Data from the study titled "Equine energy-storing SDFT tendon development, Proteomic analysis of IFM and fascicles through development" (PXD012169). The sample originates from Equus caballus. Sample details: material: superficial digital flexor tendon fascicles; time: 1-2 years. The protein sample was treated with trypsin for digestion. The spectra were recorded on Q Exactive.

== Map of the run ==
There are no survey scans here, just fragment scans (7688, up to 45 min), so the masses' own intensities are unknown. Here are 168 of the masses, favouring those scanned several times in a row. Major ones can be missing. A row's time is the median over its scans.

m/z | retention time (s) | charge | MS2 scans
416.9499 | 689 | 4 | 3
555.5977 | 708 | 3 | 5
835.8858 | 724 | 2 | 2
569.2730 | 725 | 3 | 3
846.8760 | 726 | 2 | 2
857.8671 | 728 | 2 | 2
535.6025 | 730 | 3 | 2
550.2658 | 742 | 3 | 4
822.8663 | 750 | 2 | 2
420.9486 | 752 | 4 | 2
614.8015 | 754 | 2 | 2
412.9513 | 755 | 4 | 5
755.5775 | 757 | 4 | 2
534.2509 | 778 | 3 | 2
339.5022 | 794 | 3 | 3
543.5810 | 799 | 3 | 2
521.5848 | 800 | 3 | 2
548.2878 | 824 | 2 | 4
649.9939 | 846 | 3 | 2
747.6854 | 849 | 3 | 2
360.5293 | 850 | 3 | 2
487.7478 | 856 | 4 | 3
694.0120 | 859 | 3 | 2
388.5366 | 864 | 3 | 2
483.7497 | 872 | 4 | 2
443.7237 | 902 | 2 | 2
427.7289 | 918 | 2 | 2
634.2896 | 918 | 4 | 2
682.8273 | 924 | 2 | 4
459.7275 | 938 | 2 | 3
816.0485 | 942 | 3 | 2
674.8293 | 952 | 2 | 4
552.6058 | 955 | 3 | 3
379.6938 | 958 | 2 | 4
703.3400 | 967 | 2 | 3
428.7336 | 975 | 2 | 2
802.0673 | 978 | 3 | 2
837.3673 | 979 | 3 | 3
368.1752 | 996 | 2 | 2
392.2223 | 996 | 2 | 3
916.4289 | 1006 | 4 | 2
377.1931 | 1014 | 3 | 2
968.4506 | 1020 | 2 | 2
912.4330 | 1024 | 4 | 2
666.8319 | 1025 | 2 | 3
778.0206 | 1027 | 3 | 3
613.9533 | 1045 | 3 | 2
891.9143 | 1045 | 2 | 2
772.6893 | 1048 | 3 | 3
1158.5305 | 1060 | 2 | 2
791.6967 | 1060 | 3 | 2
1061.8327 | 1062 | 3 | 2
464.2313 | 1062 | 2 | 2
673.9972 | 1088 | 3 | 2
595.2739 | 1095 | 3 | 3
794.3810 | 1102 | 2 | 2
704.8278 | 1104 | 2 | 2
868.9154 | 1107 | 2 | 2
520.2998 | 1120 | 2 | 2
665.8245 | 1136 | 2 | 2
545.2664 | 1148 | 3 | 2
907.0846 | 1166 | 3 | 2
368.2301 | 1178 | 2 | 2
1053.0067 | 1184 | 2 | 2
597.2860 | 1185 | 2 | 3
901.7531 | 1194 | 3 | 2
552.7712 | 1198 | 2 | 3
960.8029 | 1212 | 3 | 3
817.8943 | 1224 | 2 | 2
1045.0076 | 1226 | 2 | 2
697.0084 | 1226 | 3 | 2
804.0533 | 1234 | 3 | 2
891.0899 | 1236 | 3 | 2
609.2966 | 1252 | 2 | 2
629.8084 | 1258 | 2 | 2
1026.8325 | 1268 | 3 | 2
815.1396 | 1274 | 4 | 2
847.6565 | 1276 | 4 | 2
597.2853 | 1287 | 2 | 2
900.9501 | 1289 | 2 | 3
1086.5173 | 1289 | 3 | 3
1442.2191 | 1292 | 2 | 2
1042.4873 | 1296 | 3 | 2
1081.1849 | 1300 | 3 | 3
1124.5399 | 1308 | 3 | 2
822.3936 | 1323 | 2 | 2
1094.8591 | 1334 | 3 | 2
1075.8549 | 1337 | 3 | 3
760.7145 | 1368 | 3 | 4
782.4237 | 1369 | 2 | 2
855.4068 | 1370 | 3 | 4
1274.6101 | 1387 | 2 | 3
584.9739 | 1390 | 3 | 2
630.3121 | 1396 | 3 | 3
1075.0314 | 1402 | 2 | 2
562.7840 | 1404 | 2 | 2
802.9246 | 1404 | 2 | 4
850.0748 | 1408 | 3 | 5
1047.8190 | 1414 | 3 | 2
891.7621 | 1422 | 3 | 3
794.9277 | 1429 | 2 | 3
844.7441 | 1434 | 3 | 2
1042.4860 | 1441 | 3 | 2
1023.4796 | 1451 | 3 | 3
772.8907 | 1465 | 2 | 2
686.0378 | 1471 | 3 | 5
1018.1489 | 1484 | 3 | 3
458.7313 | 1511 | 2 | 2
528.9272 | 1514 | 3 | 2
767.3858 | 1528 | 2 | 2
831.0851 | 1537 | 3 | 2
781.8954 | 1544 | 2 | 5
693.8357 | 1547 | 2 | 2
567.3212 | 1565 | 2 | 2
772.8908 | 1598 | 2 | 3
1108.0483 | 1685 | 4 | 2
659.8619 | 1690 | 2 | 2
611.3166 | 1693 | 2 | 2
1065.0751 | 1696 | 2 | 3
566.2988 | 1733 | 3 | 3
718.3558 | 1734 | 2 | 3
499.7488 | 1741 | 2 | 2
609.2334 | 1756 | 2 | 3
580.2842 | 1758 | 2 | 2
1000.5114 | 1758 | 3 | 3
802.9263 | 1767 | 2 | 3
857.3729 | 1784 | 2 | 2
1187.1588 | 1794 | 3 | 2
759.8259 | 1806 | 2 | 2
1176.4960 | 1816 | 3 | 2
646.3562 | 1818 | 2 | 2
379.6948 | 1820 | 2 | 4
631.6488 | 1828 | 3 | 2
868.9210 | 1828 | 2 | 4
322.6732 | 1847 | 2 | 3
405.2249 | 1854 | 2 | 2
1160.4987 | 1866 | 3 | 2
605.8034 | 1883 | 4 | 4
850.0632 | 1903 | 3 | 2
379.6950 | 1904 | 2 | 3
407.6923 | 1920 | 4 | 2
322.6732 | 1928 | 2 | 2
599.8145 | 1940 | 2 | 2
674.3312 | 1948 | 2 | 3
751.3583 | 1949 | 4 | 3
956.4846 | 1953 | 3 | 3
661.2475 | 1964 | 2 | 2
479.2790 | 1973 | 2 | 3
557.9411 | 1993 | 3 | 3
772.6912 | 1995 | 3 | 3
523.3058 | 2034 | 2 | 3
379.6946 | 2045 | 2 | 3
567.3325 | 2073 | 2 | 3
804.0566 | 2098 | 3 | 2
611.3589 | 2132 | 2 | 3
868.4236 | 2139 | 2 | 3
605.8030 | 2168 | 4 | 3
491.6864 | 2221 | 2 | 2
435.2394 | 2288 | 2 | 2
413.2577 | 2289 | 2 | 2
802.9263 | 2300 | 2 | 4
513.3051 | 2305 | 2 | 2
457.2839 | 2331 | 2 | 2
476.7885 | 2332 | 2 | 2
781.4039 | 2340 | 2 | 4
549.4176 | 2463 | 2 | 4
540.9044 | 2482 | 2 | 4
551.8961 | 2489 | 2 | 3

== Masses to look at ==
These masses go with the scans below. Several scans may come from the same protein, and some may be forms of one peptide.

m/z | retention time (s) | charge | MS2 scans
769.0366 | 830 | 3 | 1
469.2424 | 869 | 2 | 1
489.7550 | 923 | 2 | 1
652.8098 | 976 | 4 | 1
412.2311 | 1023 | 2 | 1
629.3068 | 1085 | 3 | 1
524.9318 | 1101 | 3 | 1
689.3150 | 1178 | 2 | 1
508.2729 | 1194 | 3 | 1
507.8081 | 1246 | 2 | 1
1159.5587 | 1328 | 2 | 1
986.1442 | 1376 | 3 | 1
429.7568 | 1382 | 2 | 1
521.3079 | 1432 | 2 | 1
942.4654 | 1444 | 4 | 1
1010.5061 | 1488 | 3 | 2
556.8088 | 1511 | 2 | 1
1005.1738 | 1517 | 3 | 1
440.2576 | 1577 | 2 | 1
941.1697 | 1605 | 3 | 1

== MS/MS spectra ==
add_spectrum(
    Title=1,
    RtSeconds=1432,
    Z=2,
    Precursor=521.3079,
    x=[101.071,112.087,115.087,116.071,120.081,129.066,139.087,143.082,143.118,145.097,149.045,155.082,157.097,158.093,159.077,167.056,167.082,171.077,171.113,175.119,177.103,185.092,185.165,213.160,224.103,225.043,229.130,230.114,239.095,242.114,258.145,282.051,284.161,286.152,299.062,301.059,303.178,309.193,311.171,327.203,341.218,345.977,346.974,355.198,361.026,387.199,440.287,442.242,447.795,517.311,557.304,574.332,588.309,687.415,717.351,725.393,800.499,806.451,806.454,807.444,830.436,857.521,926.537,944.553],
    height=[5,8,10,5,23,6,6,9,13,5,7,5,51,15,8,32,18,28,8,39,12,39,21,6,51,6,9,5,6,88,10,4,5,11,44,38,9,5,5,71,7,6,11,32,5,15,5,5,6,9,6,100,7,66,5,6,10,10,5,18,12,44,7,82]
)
Ions assigned:
- y1, 175.12
- y3, 303.18
- y5, 517.31
- y6, 574.33
- y7, 687.42
- y8, 800.50
- y9, 857.52
- y10, 944.55
- b2, 185.09
- b3, 242.11
- b4, 355.20
- y1-NH3, 158.09
- y2-NH3, 229.13
- y3-NH3, 286.15
- y4-NH3, 387.20
- y6-NH3, 557.30
- y10-H2O, 926.54
- b2-H2O, 167.08
- b3-H2O, 224.10
- a2, 157.10
- a4, 327.20
- int(GA-CO), 101.07
- int(GA), 129.07
- int(GL-CO), 143.12
- int(TG), 159.08
- int(GL), 171.11
- int(TGA), 230.11
- int(SGL), 258.15
- int(GLIG), 341.22
- imm(R-NH3), 112.09
Call: PSGLIGITGAR (confidence 0.99)
Source protein: Collagen type III alpha 1 chain (COL3A1, A0A9L0T3T3)

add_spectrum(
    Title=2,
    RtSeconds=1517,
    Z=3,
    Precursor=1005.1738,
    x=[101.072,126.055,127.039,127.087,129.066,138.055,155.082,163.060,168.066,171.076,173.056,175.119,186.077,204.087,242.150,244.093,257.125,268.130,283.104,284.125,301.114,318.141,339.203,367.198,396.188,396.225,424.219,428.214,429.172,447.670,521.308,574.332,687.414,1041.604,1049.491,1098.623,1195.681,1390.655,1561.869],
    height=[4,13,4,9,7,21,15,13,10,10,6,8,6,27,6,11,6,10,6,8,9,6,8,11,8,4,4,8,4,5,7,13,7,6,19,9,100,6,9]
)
Ions assigned:
- y1, 175.12
- y6, 574.33
- y7, 687.41
- y11, 1041.60
- y11++, 521.31
- y12, 1098.62
- y13, 1195.68
- y17, 1561.87
- b2, 173.06
- b3, 244.09
- b4, 301.11
- b5, 429.17
- b4-H2O, 283.10
- int(GP-CO), 127.09
- int(AG), 129.07
- int(GP), 155.08
- int(P[Oxidation]G), 171.08
- int(AGQ), 257.13
- int(P[Oxidation]GP), 268.13
- int(PP[Oxidation]GV), 367.20
- int(P[Oxidation]GPQ), 396.19
- int(P[Oxidation]GVPG), 424.22
- int(P[Oxidation]GEK), 428.21
- imm(Q), 101.07
Call: GDAGQP[Oxidation]GEKGSP[Oxidation]GPQGPP[Oxidation]GVPGPSGLIGITGAR (confidence 0.30)
Source protein: Collagen type III alpha 1 chain (COL3A1, A0A9L0T3T3), if the peptide is right

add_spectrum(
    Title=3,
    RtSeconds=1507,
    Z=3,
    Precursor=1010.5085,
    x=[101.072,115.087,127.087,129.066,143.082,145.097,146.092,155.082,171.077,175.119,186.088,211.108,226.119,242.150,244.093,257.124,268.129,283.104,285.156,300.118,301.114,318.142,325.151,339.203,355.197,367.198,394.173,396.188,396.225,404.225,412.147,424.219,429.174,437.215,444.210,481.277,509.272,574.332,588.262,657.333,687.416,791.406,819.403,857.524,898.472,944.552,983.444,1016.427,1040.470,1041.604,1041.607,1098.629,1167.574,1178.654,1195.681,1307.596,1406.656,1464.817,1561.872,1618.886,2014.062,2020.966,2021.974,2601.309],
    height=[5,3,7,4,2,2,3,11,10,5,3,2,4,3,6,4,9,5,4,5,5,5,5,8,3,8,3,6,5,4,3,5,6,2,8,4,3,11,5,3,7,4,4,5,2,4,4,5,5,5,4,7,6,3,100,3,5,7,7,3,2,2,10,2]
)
Ions assigned:
- y1, 175.12
- y4, 404.23
- y6, 574.33
- y7, 687.42
- y9, 857.52
- y10, 944.55
- y11, 1041.60
- y12, 1098.63
- y13, 1195.68
- y16, 1464.82
- y17, 1561.87
- y18, 1618.89
- y28, 2601.31
- b3, 244.09
- b4, 301.11
- b5, 429.17
- y13-NH3, 1178.65
- b4-H2O, 283.10
- b5-NH3, 412.15
- int(GP-CO), 127.09
- int(AG), 129.07
- int(P[Oxidation]G-CO), 143.08
- int(GP), 155.08
- int(P[Oxidation]G), 171.08
- int(GQ), 186.09
- int(PP[Oxidation]), 211.11
- int(AGQ), 257.12
- int(GPP[Oxidation]), 268.13
- int(P[Oxidation]GE), 300.12
- int(GPP[Oxidation]G), 325.15
- int(PSGL), 355.20
- int(PP[Oxidation]GV), 367.20
- int(P[Oxidation]QGP), 396.19
- int(P[Oxidation]GVPG), 424.22
- int(PGPSGL), 509.27
- imm(Q), 101.07
Call: GDAGQP[Oxidation]GEKGSP[Oxidation]GP[Oxidation]QGPP[Oxidation]GVPGPSGLIGITGAR (confidence 0.35)
Source protein: Collagen type III alpha 1 chain (COL3A1, A0A9L0T3T3), if the peptide is right

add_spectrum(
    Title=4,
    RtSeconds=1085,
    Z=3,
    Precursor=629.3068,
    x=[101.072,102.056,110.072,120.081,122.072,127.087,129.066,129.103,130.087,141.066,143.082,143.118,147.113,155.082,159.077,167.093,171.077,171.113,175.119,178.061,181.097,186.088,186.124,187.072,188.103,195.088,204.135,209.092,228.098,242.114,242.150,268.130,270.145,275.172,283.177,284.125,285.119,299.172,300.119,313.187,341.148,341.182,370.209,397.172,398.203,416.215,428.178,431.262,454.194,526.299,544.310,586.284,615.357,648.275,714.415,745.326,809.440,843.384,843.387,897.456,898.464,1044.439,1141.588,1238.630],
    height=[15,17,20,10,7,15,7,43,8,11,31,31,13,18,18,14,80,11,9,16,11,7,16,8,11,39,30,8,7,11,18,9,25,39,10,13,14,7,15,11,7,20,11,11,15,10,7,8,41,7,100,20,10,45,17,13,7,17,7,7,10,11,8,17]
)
Ions assigned:
- y1, 147.11
- y2, 204.14
- y3, 275.17
- y5, 431.26
- y6, 544.31
- y8, 714.42
- y12, 1141.59
- y13, 1238.63
- b2, 195.09
- b7, 648.28
- b8, 745.33
- b11, 1044.44
- y1-H2O, 129.10
- y1-NH3, 130.09
- y2-H2O, 186.12
- a2, 167.09
- int(P[Oxidation]GP), 268.13
- int(P[Oxidation]GV), 270.15
- int(P[Oxidation]GP[Oxidation]), 284.13
- int(QGL), 299.17
- int(P[Oxidation]GE), 300.12
- int(GP[Oxidation]P[Oxidation]G), 341.15
- int(GLP[Oxidation]G), 341.18
- int(P[Oxidation]GP[Oxidation]P[Oxidation]), 397.17
- int(P[Oxidation]GVAG), 398.20
- int(P[Oxidation]GEQ), 428.18
- int(P[Oxidation]GP[Oxidation]P[Oxidation]G), 454.19
- imm(Q), 101.07
- imm(E), 102.06
- imm(H), 110.07
Call: GHP[Oxidation]GP[Oxidation]P[Oxidation]GPP[Oxidation]GEQGLP[Oxidation]GVAGK (confidence 0.70)
Source protein: Collagen type V alpha 1 chain (COL5A1, A0A5F5PRZ7), if the peptide is right

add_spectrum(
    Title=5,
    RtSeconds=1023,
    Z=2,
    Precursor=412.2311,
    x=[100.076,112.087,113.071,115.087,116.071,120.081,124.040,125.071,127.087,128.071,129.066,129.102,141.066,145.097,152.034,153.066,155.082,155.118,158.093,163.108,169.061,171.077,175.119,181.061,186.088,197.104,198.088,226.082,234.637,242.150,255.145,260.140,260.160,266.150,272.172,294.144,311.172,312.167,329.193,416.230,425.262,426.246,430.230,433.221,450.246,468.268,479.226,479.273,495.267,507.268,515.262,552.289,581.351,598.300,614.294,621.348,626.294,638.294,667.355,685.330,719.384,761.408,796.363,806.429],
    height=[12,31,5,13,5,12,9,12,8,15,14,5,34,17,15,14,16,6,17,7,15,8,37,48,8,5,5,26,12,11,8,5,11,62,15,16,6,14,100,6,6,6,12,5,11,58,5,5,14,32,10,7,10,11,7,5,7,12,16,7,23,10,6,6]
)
Ions assigned:
- y1, 175.12
- y2, 272.17
- y3, 329.19
- y4, 426.25
- y7, 667.36
- b5, 495.27
- b6, 552.29
- y1-NH3, 158.09
- y2-NH3, 255.15
- y3-NH3, 312.17
- imm(R-NH3), 112.09
Call: RPSGPGPR (confidence 0.70); alternatively GRPPSGPR (confidence 0.25)
Source protein: Interleukin-1 receptor-associated kinase-like 2 (IRAK2, A0A9L0R031), if the peptide is right

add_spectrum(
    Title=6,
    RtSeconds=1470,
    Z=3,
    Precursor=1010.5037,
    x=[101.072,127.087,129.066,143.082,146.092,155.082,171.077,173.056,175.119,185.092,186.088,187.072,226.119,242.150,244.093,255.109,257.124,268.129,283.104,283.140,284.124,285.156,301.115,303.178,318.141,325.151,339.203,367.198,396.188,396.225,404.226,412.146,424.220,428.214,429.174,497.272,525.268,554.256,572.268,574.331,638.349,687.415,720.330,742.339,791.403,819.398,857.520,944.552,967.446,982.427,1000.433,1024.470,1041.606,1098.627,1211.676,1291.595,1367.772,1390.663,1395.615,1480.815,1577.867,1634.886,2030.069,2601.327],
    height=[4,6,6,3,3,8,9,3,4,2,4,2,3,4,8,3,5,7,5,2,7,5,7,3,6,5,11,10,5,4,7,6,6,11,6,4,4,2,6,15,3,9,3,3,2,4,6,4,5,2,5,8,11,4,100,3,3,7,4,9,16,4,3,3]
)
Against scan 1, the neutral mass is about 1987.89 Da heavier. Recurring here: scan 1's y1, y3, y6, y7, y9 and y10.
Ions assigned:
- y1, 175.12
- y3, 303.18
- y4, 404.23
- y6, 574.33
- y7, 687.42
- y9, 857.52
- y10, 944.55
- y11, 1041.61
- y12, 1098.63
- y13, 1211.68
- y15, 1367.77
- y16, 1480.82
- y17, 1577.87
- y18, 1634.89
- y22, 2030.07
- y28, 2601.33
- b2, 173.06
- b3, 244.09
- b4, 301.12
- b5, 429.17
- b11, 1000.43
- b15, 1395.62
- b4-H2O, 283.10
- b5-NH3, 412.15
- b11-H2O, 982.43
- int(GP-CO), 127.09
- int(AG), 129.07
- int(P[Oxidation]G-CO), 143.08
- int(GP), 155.08
- int(P[Oxidation]G), 171.08
- int(PS), 185.09
- int(GQ), 186.09
- int(DA), 187.07
- int(PQ), 226.12
- int(AGQ), 257.12
- int(P[Oxidation]GP), 268.13
- int(GPQ), 283.14
- int(GPP[Oxidation]G), 325.15
- int(PP[Oxidation]GV), 367.20
- int(P[Oxidation]GPQ), 396.19
- int(P[Oxidation]GEK), 428.21
- int(P[Oxidation]GPSGL), 525.27
- int(P[Oxidation]GEKGS), 572.27
- imm(Q), 101.07
Call: GDAGQP[Oxidation]GEKGSP[Oxidation]GPQGPP[Oxidation]GVP[Oxidation]GPSGLIGITGAR (confidence 0.65)
Source protein: Collagen type III alpha 1 chain (COL3A1, A0A9L0T3T3), if the peptide is right

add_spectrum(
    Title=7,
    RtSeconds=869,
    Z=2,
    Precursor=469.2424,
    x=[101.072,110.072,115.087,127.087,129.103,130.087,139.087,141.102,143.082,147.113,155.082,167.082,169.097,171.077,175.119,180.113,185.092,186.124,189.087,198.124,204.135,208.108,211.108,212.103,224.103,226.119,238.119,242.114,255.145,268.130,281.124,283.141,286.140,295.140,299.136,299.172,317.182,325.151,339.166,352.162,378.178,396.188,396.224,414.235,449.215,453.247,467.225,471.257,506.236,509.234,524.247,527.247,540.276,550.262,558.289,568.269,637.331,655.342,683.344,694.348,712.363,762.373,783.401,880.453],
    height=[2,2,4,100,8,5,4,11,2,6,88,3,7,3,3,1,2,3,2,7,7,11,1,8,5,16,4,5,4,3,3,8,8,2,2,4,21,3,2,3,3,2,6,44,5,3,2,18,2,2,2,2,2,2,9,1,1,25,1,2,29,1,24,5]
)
Ions assigned:
- y1, 147.11
- y2, 204.14
- y3, 317.18
- y4, 414.24
- y5, 471.26
- y6, 558.29
- y7, 655.34
- y8, 712.36
- y9, 783.40
- y10, 880.45
- b2, 155.08
- b3, 226.12
- b4, 283.14
- b6, 467.23
- b7, 524.25
- y1-H2O, 129.10
- y1-NH3, 130.09
- y2-H2O, 186.12
- y3-H2O, 299.17
- y4-H2O, 396.22
- y6-H2O, 540.28
- y7-H2O, 637.33
- y8-H2O, 694.35
- b3-H2O, 208.11
- b6-H2O, 449.22
- b7-H2O, 506.24
- a2, 127.09
- a3, 198.12
- a4, 255.15
- int(PA-CO), 141.10
- int(P[Oxidation]G-CO), 143.08
- int(PS-H2O), 167.08
- int(PA), 169.10
- int(P[Oxidation]G), 171.08
- int(PS), 185.09
- int(PP[Oxidation]), 211.11
- int(GPS-H2O), 224.10
- int(GPS), 242.11
- int(GPP[Oxidation]), 268.13
- int(GPSG), 299.14
- int(GPP[Oxidation]G), 325.15
- int(PSGP), 339.17
- int(PSGPP[Oxidation]G), 509.23
Call: GPAGPSGPP[Oxidation]GK (confidence 0.75)
Source protein: Collagen type III alpha 1 chain (COL3A1, A0A9L0T3T3), if the peptide is right

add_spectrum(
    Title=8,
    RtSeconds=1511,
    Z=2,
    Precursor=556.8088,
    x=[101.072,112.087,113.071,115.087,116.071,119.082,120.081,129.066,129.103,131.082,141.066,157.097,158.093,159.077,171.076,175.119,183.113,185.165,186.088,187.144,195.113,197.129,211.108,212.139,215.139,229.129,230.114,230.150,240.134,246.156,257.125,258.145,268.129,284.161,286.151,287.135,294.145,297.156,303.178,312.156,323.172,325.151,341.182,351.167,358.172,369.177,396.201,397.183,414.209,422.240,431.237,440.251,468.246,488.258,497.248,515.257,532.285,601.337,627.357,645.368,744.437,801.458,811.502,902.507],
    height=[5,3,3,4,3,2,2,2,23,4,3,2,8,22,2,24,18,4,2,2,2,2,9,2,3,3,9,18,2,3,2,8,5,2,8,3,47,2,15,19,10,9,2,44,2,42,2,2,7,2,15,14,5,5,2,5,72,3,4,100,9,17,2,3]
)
Ions assigned:
- y1, 175.12
- y2, 246.16
- y3, 303.18
- y4, 431.24
- y5, 532.29
- y6, 645.37
- y7, 744.44
- y8, 801.46
- y9, 902.51
- b2, 211.11
- b3, 312.16
- b4, 369.18
- b5, 468.25
- y1-NH3, 158.09
- y2-NH3, 229.13
- y3-NH3, 286.15
- y4-NH3, 414.21
- y5-NH3, 515.26
- y6-H2O, 627.36
- b3-H2O, 294.15
- b4-H2O, 351.17
- a2, 183.11
- a3, 284.16
- a4, 341.18
- a5, 440.25
- int(GA), 129.07
- int(GV-CO), 129.10
- int(TG-CO), 131.08
- int(TG-H2O), 141.07
- int(GV), 157.10
- int(TG), 159.08
- int(QG), 186.09
- int(IT-CO), 187.14
- int(IT-H2O), 197.13
- int(IT), 215.14
- int(TQ), 230.11
- int(VTG-H2O), 240.13
- int(QGA), 257.13
- int(VTG), 258.15
- int(TQG), 287.14
- int(TQGA), 358.17
- imm(Q), 101.07
- imm(R-NH3), 112.09
Call: [Gln->pyro-Glu]-QVTGVITQGAR (confidence 0.99)
Source protein: Milk fat globule EGF and factor V/VIII domain containing (MFGE8, F7B0S3)

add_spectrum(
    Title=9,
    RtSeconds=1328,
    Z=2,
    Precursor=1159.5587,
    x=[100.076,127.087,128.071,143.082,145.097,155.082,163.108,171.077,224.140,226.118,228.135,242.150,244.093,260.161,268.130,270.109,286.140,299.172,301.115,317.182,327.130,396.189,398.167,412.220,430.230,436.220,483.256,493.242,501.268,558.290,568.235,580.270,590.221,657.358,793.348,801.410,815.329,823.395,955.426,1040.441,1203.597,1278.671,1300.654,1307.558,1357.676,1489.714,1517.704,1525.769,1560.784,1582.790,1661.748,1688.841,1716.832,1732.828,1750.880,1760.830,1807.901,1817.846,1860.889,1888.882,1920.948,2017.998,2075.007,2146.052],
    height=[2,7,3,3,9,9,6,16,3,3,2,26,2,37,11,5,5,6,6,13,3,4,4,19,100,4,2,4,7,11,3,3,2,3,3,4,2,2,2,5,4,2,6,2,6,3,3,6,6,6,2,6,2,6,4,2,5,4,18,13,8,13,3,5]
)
Ions assigned: no ion series assigned
Call: no reliable match

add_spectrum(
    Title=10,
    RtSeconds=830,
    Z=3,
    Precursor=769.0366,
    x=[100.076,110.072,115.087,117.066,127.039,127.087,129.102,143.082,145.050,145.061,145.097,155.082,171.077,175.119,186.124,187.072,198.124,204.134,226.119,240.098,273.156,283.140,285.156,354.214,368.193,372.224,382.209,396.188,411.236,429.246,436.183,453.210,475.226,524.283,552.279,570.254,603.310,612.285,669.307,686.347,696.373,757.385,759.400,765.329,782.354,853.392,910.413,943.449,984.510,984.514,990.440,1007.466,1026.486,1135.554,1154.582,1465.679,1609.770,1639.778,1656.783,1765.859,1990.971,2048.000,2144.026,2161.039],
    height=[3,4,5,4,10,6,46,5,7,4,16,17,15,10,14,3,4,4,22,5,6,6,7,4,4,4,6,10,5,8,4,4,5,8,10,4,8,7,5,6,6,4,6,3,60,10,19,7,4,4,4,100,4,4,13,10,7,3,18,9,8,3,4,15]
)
Ions assigned:
- y1, 175.12
- y4, 475.23
- y5, 612.29
- y6, 669.31
- y7, 782.35
- y8, 853.39
- y9, 910.41
- y10, 1007.47
- y11, 1135.55
- y15, 1465.68
- y20, 1990.97
- y21, 2048.00
- y22, 2161.04
- b2, 145.06
- b11, 1026.49
- y7-NH3, 765.33
- y10-NH3, 990.44
- y22-NH3, 2144.03
- b3-H2O, 240.10
- a2, 117.07
- int(PG-CO), 127.09
- int(P[Oxidation]G-CO), 143.08
- int(PG), 155.08
- int(P[Oxidation]G), 171.08
- int(KG), 186.12
- int(GE), 187.07
- int(PGA), 226.12
- int(SGK), 273.16
- int(QGV), 285.16
- int(KPGA), 354.21
- int(PGAP[Oxidation]G), 396.19
- imm(H), 110.07
Call: GSP[Oxidation]GP[Oxidation]QGVKGESGKPGAP[Oxidation]GHNGER (confidence 0.70)
Source protein: Collagen type III alpha 1 chain (COL3A1, A0A9L0T3T3), if the peptide is right

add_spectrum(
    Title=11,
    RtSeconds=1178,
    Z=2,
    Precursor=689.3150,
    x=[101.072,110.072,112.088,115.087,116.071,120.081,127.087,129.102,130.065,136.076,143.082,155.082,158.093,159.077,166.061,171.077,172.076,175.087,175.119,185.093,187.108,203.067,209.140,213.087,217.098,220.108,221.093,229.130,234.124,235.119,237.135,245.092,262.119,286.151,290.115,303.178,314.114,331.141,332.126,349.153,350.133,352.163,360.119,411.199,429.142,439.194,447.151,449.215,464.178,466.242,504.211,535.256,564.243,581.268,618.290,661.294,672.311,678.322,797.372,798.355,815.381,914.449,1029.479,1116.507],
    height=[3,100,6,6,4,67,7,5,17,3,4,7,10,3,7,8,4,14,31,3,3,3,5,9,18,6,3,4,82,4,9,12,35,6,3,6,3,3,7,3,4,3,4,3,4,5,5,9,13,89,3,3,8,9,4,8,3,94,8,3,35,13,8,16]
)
Ions assigned:
- y1, 175.12
- y3, 303.18
- y4, 466.24
- y5, 581.27
- y6, 678.32
- y7, 815.38
- y8, 914.45
- y9, 1029.48
- y10, 1116.51
- b2, 262.12
- b3, 349.15
- b4, 464.18
- y1-NH3, 158.09
- y2-NH3, 229.13
- y3-NH3, 286.15
- y4-NH3, 449.22
- y5-NH3, 564.24
- y6-NH3, 661.29
- y7-NH3, 798.36
- b2-NH3, 245.09
- b3-H2O, 331.14
- b3-NH3, 332.13
- b4-NH3, 447.15
- a2, 234.12
- int(PD-CO), 185.09
- int(SD), 203.07
- int(VH-CO), 209.14
- int(PD), 213.09
- int(YG), 221.09
- int(HP), 235.12
- int(VH), 237.14
- int(FSD), 350.13
- int(DVH), 352.16
- int(SDVH), 439.19
- int(PDYGA), 504.21
- imm(H), 110.07
- imm(R-NH3), 112.09
- imm(F), 120.08
- imm(Y), 136.08
Call: NFSDVHPDYGAR (confidence 0.99)
Source protein: Catalase (CAT, F7D854)

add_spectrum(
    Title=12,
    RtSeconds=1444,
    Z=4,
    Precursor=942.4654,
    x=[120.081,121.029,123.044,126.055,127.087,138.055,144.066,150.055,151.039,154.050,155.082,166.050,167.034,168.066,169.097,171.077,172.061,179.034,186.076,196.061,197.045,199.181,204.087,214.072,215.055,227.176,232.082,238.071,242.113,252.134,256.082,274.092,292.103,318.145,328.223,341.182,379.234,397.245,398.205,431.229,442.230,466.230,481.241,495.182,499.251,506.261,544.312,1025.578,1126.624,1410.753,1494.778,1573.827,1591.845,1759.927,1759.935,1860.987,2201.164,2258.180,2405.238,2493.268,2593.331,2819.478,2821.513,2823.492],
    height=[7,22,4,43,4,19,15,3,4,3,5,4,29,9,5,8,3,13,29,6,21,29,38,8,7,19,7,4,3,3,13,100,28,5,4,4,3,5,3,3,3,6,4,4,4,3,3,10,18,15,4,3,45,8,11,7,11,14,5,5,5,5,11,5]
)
Ions assigned:
- y9, 1025.58
- y10, 1126.62
- y15, 1591.85
- y17, 1759.94
- y18, 1860.99
- y22, 2201.16
- y23, 2258.18
- y24, 2405.24
- y26, 2593.33
- b2, 227.18
- b3, 328.22
- y15-H2O, 1573.83
- b4-H2O, 397.25
- b5-H2O, 544.31
- a2, 199.18
- oxonium HexNAc fragment, 138.06
- oxonium HexNAc fragment, 144.07
- oxonium HexNAc-2H2O, 168.07
- oxonium HexNAc-H2O, 186.08
- oxonium HexNAc, 204.09
- oxonium NeuAc-H2O, 274.09
- oxonium NeuAc, 292.10
- Y0, 2819.48
- int(GP-CO), 127.09
- int(GP), 155.08
- int(PA), 169.10
- int(GPS), 242.11
- int(PPG), 252.13
- int(PSGV), 341.18
- int(PSGVT), 442.23
- int(PPGVD), 466.23
- imm(F), 120.08
Call: IITSFGPSGVTPAPPGVDTPSPSRPEKK + O-linked sugar of composition HexNAc1Hex1NeuAc2 (+947.323 Da) (site open) (confidence 0.90)
Source protein: Collagen alpha-3(VI) chain (COL6A3, A0A5F5PTP6)

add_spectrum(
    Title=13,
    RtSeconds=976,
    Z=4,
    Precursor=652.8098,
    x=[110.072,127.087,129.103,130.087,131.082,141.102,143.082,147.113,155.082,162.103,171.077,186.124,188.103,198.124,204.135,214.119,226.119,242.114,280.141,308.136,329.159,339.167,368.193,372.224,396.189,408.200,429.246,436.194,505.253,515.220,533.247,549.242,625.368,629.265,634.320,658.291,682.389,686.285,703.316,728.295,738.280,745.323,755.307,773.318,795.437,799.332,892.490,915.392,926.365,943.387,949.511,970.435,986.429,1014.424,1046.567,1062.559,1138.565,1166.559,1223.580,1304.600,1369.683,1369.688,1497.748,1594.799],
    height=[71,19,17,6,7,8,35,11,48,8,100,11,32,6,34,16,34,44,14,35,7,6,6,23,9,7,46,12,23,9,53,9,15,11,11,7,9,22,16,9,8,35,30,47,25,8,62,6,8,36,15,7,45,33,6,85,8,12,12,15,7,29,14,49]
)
Ions assigned:
- y1, 147.11
- y2, 204.14
- y4, 372.22
- y5, 429.25
- y7, 625.37
- y8, 682.39
- y9, 795.44
- y10, 892.49
- y11, 949.51
- y12, 1062.56
- y15, 1369.69
- y17, 1497.75
- y18, 1594.80
- b3, 329.16
- b5, 515.22
- b6, 629.27
- b7, 686.29
- b8, 773.32
- b10, 943.39
- b11, 1014.42
- y1-H2O, 129.10
- y1-NH3, 130.09
- y2-H2O, 186.12
- b8-H2O, 755.31
- b10-NH3, 926.37
- a7, 658.29
- a8, 745.32
- a10, 915.39
- a11, 986.43
- int(PG-CO), 127.09
- int(P[Oxidation]G-CO), 143.08
- int(PG), 155.08
- int(P[Oxidation]G), 171.08
- int(GAP), 226.12
- int(P[Oxidation]GA), 242.11
- int(P[Oxidation]GH), 308.14
- int(P[Oxidation]GAP), 339.17
- int(P[Oxidation]GAPG), 396.19
- int(PGAP[Oxidation]GH), 533.25
- imm(H), 110.07
Call: GDRGENGSP[Oxidation]GAPGAP[Oxidation]GHP[Oxidation]GPP[Oxidation]GPVGPAGK (confidence 0.70)
Source protein: Collagen type III alpha 1 chain (COL3A1, A0A9L0T3T3), if the peptide is right

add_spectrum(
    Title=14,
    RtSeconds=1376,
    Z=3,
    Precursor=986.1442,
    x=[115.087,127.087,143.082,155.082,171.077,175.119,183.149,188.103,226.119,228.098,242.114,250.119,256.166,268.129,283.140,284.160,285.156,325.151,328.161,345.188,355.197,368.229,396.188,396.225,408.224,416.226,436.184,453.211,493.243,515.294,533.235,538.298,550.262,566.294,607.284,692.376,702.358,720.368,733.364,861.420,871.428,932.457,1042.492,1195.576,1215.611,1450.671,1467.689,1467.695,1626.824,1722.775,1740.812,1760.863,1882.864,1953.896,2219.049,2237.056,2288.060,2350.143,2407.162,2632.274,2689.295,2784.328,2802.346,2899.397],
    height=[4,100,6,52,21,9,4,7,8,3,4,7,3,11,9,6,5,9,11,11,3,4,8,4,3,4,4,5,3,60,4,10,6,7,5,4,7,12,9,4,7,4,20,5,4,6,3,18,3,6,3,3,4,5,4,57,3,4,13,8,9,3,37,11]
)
Ions assigned:
- y1, 175.12
- y3, 345.19
- y5, 515.29
- y9, 871.43
- y10++, 493.24
- y11, 1042.49
- y15, 1467.70
- y20, 1882.86
- y21, 1953.90
- y24, 2237.06
- y25, 2350.14
- y26, 2407.16
- y28, 2632.27
- y29, 2689.30
- y30, 2802.35
- y31, 2899.40
- b2, 155.08
- b3, 268.13
- b4, 325.15
- b6, 550.26
- b7, 607.28
- b8, 720.37
- y3-NH3, 328.16
- y15-NH3, 1450.67
- y24-H2O, 2219.05
- y26-NH3++, 1195.58
- y30-H2O, 2784.33
- b3-H2O, 250.12
- b6-NH3, 533.24
- b8-H2O, 702.36
- b14-NH3, 1215.61
- a2, 127.09
- a8, 692.38
- int(P[Oxidation]G-CO), 143.08
- int(P[Oxidation]G), 171.08
- int(PQ), 226.12
- int(PGS), 242.11
- int(GPQ), 283.14
- int(GLP[Oxidation]), 284.16
- int(P[Oxidation]GLA), 355.20
- int(P[Oxidation]GPQ), 396.19
- int(PQGL), 396.23
- int(P[Oxidation]GPQG), 453.21
- int(P[Oxidation]GPQGL), 566.29
Call: GPP[Oxidation]GPQGLP[Oxidation]GLAGTAGEPGRDGNPGSDGLP[Oxidation]GR (confidence 0.65); alternatively GP[Oxidation]PGPQGLP[Oxidation]GLAGTAGEPGRDGNPGSDGLP[Oxidation]GR (confidence 0.05)
Source protein: Collagen type III alpha 1 chain (COL3A1, A0A9L0T3T3), if the peptide is right

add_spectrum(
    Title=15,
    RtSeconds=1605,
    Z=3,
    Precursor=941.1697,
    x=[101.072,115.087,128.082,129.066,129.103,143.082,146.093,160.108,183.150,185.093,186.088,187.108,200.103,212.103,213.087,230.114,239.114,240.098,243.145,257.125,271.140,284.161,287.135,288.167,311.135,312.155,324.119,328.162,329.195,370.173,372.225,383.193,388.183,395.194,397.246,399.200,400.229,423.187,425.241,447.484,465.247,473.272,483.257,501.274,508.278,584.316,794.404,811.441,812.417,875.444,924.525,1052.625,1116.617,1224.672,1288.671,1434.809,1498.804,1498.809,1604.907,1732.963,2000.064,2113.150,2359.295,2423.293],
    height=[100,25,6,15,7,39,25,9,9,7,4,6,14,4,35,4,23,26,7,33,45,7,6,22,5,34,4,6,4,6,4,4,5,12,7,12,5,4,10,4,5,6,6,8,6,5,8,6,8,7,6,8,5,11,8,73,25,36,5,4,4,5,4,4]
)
Ions assigned: no ion series assigned
Call: none found

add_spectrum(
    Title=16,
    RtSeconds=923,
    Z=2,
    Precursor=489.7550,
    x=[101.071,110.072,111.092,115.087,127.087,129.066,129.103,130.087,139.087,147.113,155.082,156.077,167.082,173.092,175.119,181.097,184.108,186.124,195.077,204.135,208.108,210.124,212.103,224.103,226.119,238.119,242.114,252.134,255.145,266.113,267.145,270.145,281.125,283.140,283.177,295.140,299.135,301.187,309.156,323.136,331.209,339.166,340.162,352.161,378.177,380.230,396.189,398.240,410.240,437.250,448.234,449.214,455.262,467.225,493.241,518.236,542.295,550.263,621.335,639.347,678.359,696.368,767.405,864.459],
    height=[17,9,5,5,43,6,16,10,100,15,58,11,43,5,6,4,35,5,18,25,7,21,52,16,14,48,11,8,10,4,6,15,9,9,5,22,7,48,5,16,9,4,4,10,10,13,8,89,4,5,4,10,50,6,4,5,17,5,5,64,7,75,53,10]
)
Ions assigned:
- y1, 147.11
- y2, 204.14
- y3, 301.19
- y4, 398.24
- y5, 455.26
- y6, 542.30
- y7, 639.35
- y8, 696.37
- y9, 767.41
- y10, 864.46
- b2, 212.10
- b3, 283.14
- b4, 340.16
- y1-H2O, 129.10
- y1-NH3, 130.09
- y2-H2O, 186.12
- y3-H2O, 283.18
- y4-H2O, 380.23
- y7-H2O, 621.34
- y8-H2O, 678.36
- a2, 184.11
- a3, 255.15
- int(AG-CO), 101.07
- int(GP-CO), 127.09
- int(AG), 129.07
- int(GP), 155.08
- int(GPS-H2O), 224.10
- int(PAG), 226.12
- int(GPS), 242.11
- int(GPP), 252.13
- int(GPSG), 299.14
- int(GPPG), 309.16
- int(PSGP), 339.17
- int(PAGPSG), 467.23
- int(PSGPPG), 493.24
Call: [Carbamidomethyl]-GPAGPSGPPGK (confidence 0.85)
Source protein: Collagen type III alpha 1 chain (COL3A1, A0A9L0T3T3)

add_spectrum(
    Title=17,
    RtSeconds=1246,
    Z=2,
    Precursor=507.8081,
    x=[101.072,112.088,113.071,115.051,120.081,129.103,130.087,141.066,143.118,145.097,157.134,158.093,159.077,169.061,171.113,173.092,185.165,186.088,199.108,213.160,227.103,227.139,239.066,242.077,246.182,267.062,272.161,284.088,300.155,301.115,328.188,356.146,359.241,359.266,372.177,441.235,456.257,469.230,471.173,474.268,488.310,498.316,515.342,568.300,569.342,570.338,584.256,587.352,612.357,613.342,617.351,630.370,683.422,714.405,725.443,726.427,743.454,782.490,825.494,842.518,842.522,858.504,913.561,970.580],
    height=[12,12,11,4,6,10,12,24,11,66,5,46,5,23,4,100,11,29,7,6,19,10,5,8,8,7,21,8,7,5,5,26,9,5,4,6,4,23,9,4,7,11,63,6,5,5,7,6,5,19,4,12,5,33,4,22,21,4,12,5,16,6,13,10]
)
Ions assigned:
- y4, 515.34
- y5, 630.37
- y6, 743.45
- y7, 842.52
- y8, 913.56
- b2, 173.09
- b3, 272.16
- y1-NH3, 158.09
- y4-NH3, 498.32
- y5-H2O, 612.36
- y5-NH3, 613.34
- y6-H2O, 725.44
- y6-NH3, 726.43
- y7-NH3, 825.49
- a2, 145.10
- int(AV-CO), 143.12
- int(AV), 171.11
- int(VL-CO), 185.17
- int(VL), 213.16
- int(LDA), 300.16
- int(VLD), 328.19
- int(DAIR), 456.26
- imm(R-NH3), 112.09
Call: TAVLDAIRR (confidence 0.99)
Source protein: Collagen alpha-3(VI) chain (COL6A3, A0A5F5PTP6)

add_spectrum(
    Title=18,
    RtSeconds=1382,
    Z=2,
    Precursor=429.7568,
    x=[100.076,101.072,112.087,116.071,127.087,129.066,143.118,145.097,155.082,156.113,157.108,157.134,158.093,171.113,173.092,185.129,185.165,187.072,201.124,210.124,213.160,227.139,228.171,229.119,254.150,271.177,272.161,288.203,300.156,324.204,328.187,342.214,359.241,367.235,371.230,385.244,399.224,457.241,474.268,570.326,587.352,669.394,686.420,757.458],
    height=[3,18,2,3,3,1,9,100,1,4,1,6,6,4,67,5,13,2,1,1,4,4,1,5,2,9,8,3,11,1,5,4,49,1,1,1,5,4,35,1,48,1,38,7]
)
Relative to scan 17, the neutral mass is about 156.10 Da lighter. Shared peaks include that scan's b2 and b3. Shifted by that mass: scan 17's y4 to 359.24 (y3 here), y5 to 474.27 (y4 here), y6 to 587.35 (y5 here), y7 to 686.42 (y6 here), y8 to 757.46 (y7 here).
Ions assigned:
- y2, 288.20
- y3, 359.24
- y4, 474.27
- y5, 587.35
- y6, 686.42
- y7, 757.46
- b2, 173.09
- b3, 272.16
- b4, 385.24
- y1-H2O, 157.11
- y1-NH3, 158.09
- y2-NH3, 271.18
- y3-NH3, 342.21
- y4-NH3, 457.24
- y5-NH3, 570.33
- y6-NH3, 669.39
- b2-H2O, 155.08
- b3-H2O, 254.15
- b4-H2O, 367.24
- a2, 145.10
- int(AV-CO), 143.12
- int(AI-CO), 157.13
- int(AV), 171.11
- int(AI), 185.13
- int(VL-CO), 185.17
- int(DA), 187.07
- int(LD-CO), 201.12
- int(VL), 213.16
- int(LD), 229.12
- int(LDA), 300.16
- int(VLD), 328.19
- int(AVLD), 399.22
- imm(R-NH3), 112.09
Call: TAVLDAIR (confidence 0.99)
Source protein: Collagen alpha-3(VI) chain (COL6A3, A0A5F5PTP6)

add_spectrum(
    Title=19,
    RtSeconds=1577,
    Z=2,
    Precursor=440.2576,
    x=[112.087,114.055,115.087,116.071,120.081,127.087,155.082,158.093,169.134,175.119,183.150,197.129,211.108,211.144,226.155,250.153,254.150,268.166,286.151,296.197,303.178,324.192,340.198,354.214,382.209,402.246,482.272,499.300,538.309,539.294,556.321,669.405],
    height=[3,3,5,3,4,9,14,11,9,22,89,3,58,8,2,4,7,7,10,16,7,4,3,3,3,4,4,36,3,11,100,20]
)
Ions assigned:
- y1, 175.12
- y3, 402.25
- y4, 499.30
- y4++, 250.15
- y5, 556.32
- y6, 669.41
- b1, 114.06
- b2, 211.11
- b3, 324.19
- y1-NH3, 158.09
- y4-NH3, 482.27
- y5-NH3, 539.29
- a3, 296.20
- int(GP-CO), 127.09
- int(GP), 155.08
- int(PL-CO), 183.15
- int(PL), 211.14
- int(PLG), 268.17
- int(GPLN), 382.21
- imm(R-NH3), 112.09
Call: [Acetyl]-APLGPLNR (confidence 0.70)

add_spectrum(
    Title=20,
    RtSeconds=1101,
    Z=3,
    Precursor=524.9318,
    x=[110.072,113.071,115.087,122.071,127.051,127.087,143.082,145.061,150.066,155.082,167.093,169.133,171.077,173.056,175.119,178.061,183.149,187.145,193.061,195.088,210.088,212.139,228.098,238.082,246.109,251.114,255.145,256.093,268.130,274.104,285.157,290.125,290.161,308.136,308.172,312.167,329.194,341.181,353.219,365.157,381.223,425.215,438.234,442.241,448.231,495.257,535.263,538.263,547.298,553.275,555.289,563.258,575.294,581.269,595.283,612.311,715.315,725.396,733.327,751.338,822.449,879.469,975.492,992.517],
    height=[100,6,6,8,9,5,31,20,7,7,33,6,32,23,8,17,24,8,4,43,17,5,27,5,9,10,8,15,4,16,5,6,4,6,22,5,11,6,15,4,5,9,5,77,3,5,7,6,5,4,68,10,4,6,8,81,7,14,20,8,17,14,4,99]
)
Ions assigned:
- y1, 175.12
- y3, 329.19
- y4, 442.24
- y5, 555.29
- y6, 612.31
- y7, 725.40
- y8, 822.45
- y9, 879.47
- y10, 992.52
- b2, 173.06
- b3, 274.10
- b6, 581.27
- b8, 751.34
- y2-NH3, 255.15
- y3-NH3, 312.17
- y4-NH3, 425.22
- y5-NH3, 538.26
- y6-NH3, 595.28
- y10-NH3, 975.49
- b3-H2O, 256.09
- b6-H2O, 563.26
- b8-H2O, 733.33
- a2, 145.06
- a3, 246.11
- a6, 553.28
- int(GP-CO), 127.09
- int(P[Oxidation]G-CO), 143.08
- int(GP), 155.08
- int(GH-CO), 167.09
- int(P[Oxidation]G), 171.08
- int(GH), 195.09
- int(HP[Oxidation]), 251.11
- int(P[Oxidation]GP), 268.13
- int(GHP[Oxidation]), 308.14
- int(LGH), 308.17
- int(GHP[Oxidation]G), 365.16
- int(P[Oxidation]GPIG), 438.23
- imm(H), 110.07
Call: DGTLGHP[Oxidation]GPIGP[Oxidation]P[Oxidation]GPR (confidence 0.75)
Source protein: Collagen type III alpha 1 chain (COL3A1, A0A9L0T3T3), if the peptide is right

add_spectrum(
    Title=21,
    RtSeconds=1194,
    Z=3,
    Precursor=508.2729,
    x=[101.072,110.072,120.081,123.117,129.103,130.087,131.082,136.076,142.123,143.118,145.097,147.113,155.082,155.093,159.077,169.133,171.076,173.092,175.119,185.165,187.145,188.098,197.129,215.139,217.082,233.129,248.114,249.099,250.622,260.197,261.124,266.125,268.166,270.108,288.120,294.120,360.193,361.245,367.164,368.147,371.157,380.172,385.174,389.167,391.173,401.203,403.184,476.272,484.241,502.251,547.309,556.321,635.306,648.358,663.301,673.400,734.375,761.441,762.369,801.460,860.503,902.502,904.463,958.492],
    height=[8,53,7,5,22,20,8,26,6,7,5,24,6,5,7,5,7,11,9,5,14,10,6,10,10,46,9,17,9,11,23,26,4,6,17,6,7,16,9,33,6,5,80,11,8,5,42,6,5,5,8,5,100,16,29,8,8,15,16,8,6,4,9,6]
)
Ions assigned:
- y1, 147.11
- y2, 260.20
- y3, 361.25
- y4, 476.27
- y5, 547.31
- y6, 648.36
- y7, 761.44
- y8, 860.50
- b2, 266.13
- b3, 403.18
- b4++, 250.62
- b5, 663.30
- b6, 762.37
- y1-H2O, 129.10
- y1-NH3, 130.09
- b2-H2O, 248.11
- b2-NH3, 249.10
- b3-H2O, 385.17
- b8-H2O, 958.49
- a5, 635.31
- a6, 734.38
- int(TA-CO), 145.10
- int(TA-H2O), 155.08
- int(TA), 173.09
- int(LT-CO), 187.15
- int(LT-H2O), 197.13
- int(LT), 215.14
- int(DT), 217.08
- int(PY-CO), 233.13
- int(PY), 261.12
- int(TAD-H2O), 270.11
- int(TAD), 288.12
- int(PYV), 360.19
- int(TADT), 389.17
- int(LTAD), 401.20
- imm(Q), 101.07
- imm(H), 110.07
- imm(Y), 136.08
Call: HQHPYVLTADTLK (confidence 0.99)
Source protein: Collagen alpha-3(VI) chain (COL6A3, A0A5F5PTP6)

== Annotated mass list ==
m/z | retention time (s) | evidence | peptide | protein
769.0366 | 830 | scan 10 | GSP[Oxidation]GP[Oxidation]QGVKGESGKPGAP[Oxidation]GHNGER (uncertain) | COL3A1, if the peptide is right
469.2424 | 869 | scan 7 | GPAGPSGPP[Oxidation]GK (uncertain) | COL3A1, if the peptide is right
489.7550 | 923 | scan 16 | [Carbamidomethyl]-GPAGPSGPPGK | COL3A1
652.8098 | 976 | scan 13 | GDRGENGSP[Oxidation]GAPGAP[Oxidation]GHP[Oxidation]GPP[Oxidation]GPVGPAGK (uncertain) | COL3A1, if the peptide is right
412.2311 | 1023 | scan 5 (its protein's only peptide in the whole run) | RPSGPGPR (uncertain) | IRAK2, if the peptide is right (rests on one peptide)
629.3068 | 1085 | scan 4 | GHP[Oxidation]GP[Oxidation]P[Oxidation]GPP[Oxidation]GEQGLP[Oxidation]GVAGK (uncertain) | COL5A1, if the peptide is right
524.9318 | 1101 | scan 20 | DGTLGHP[Oxidation]GPIGP[Oxidation]P[Oxidation]GPR (uncertain) | COL3A1, if the peptide is right
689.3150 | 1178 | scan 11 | NFSDVHPDYGAR | CAT
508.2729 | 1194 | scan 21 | HQHPYVLTADTLK | COL6A3
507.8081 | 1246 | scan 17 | TAVLDAIRR | COL6A3
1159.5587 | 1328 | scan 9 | no label | -
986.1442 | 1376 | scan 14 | GPP[Oxidation]GPQGLP[Oxidation]GLAGTAGEPGRDGNPGSDGLP[Oxidation]GR (uncertain) | COL3A1, if the peptide is right
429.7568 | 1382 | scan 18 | TAVLDAIR | COL6A3
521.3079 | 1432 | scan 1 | PSGLIGITGAR | COL3A1
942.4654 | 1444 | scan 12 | IITSFGPSGVTPAPPGVDTPSPSRPEKK and O-linked sugar of composition HexNAc1Hex1NeuAc2 (+947.323 Da), position not fixed by the fragments | COL6A3
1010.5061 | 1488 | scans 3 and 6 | GDAGQP[Oxidation]GEKGSP[Oxidation]GPQGPP[Oxidation]GVP[Oxidation]GPSGLIGITGAR (uncertain) | COL3A1, if the peptide is right
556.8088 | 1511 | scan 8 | [Gln->pyro-Glu]-QVTGVITQGAR | MFGE8
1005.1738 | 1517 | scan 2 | GDAGQP[Oxidation]GEKGSP[Oxidation]GPQGPP[Oxidation]GVPGPSGLIGITGAR (only a guess) | COL3A1, if the peptide is right
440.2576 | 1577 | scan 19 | [Acetyl]-APLGPLNR (uncertain) | -
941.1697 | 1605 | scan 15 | no label | -

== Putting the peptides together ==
- Scans 1 and 16: 2 peptides of Collagen type III alpha 1 chain (COL3A1, A0A9L0T3T3). These scans cover residues 943-953 and 1137-1147 of its 1463 residues. Scans 2, 3, 6, 7, 10, 13, 14 and 20 may belong here too.
- Scans 12, 17, 18 and 21: 4 peptides of Collagen alpha-3(VI) chain (COL6A3, A0A5F5PTP6). These scans cover residues 1603-1611, 1715-1742 and 2025-2037 of its 3273 residues.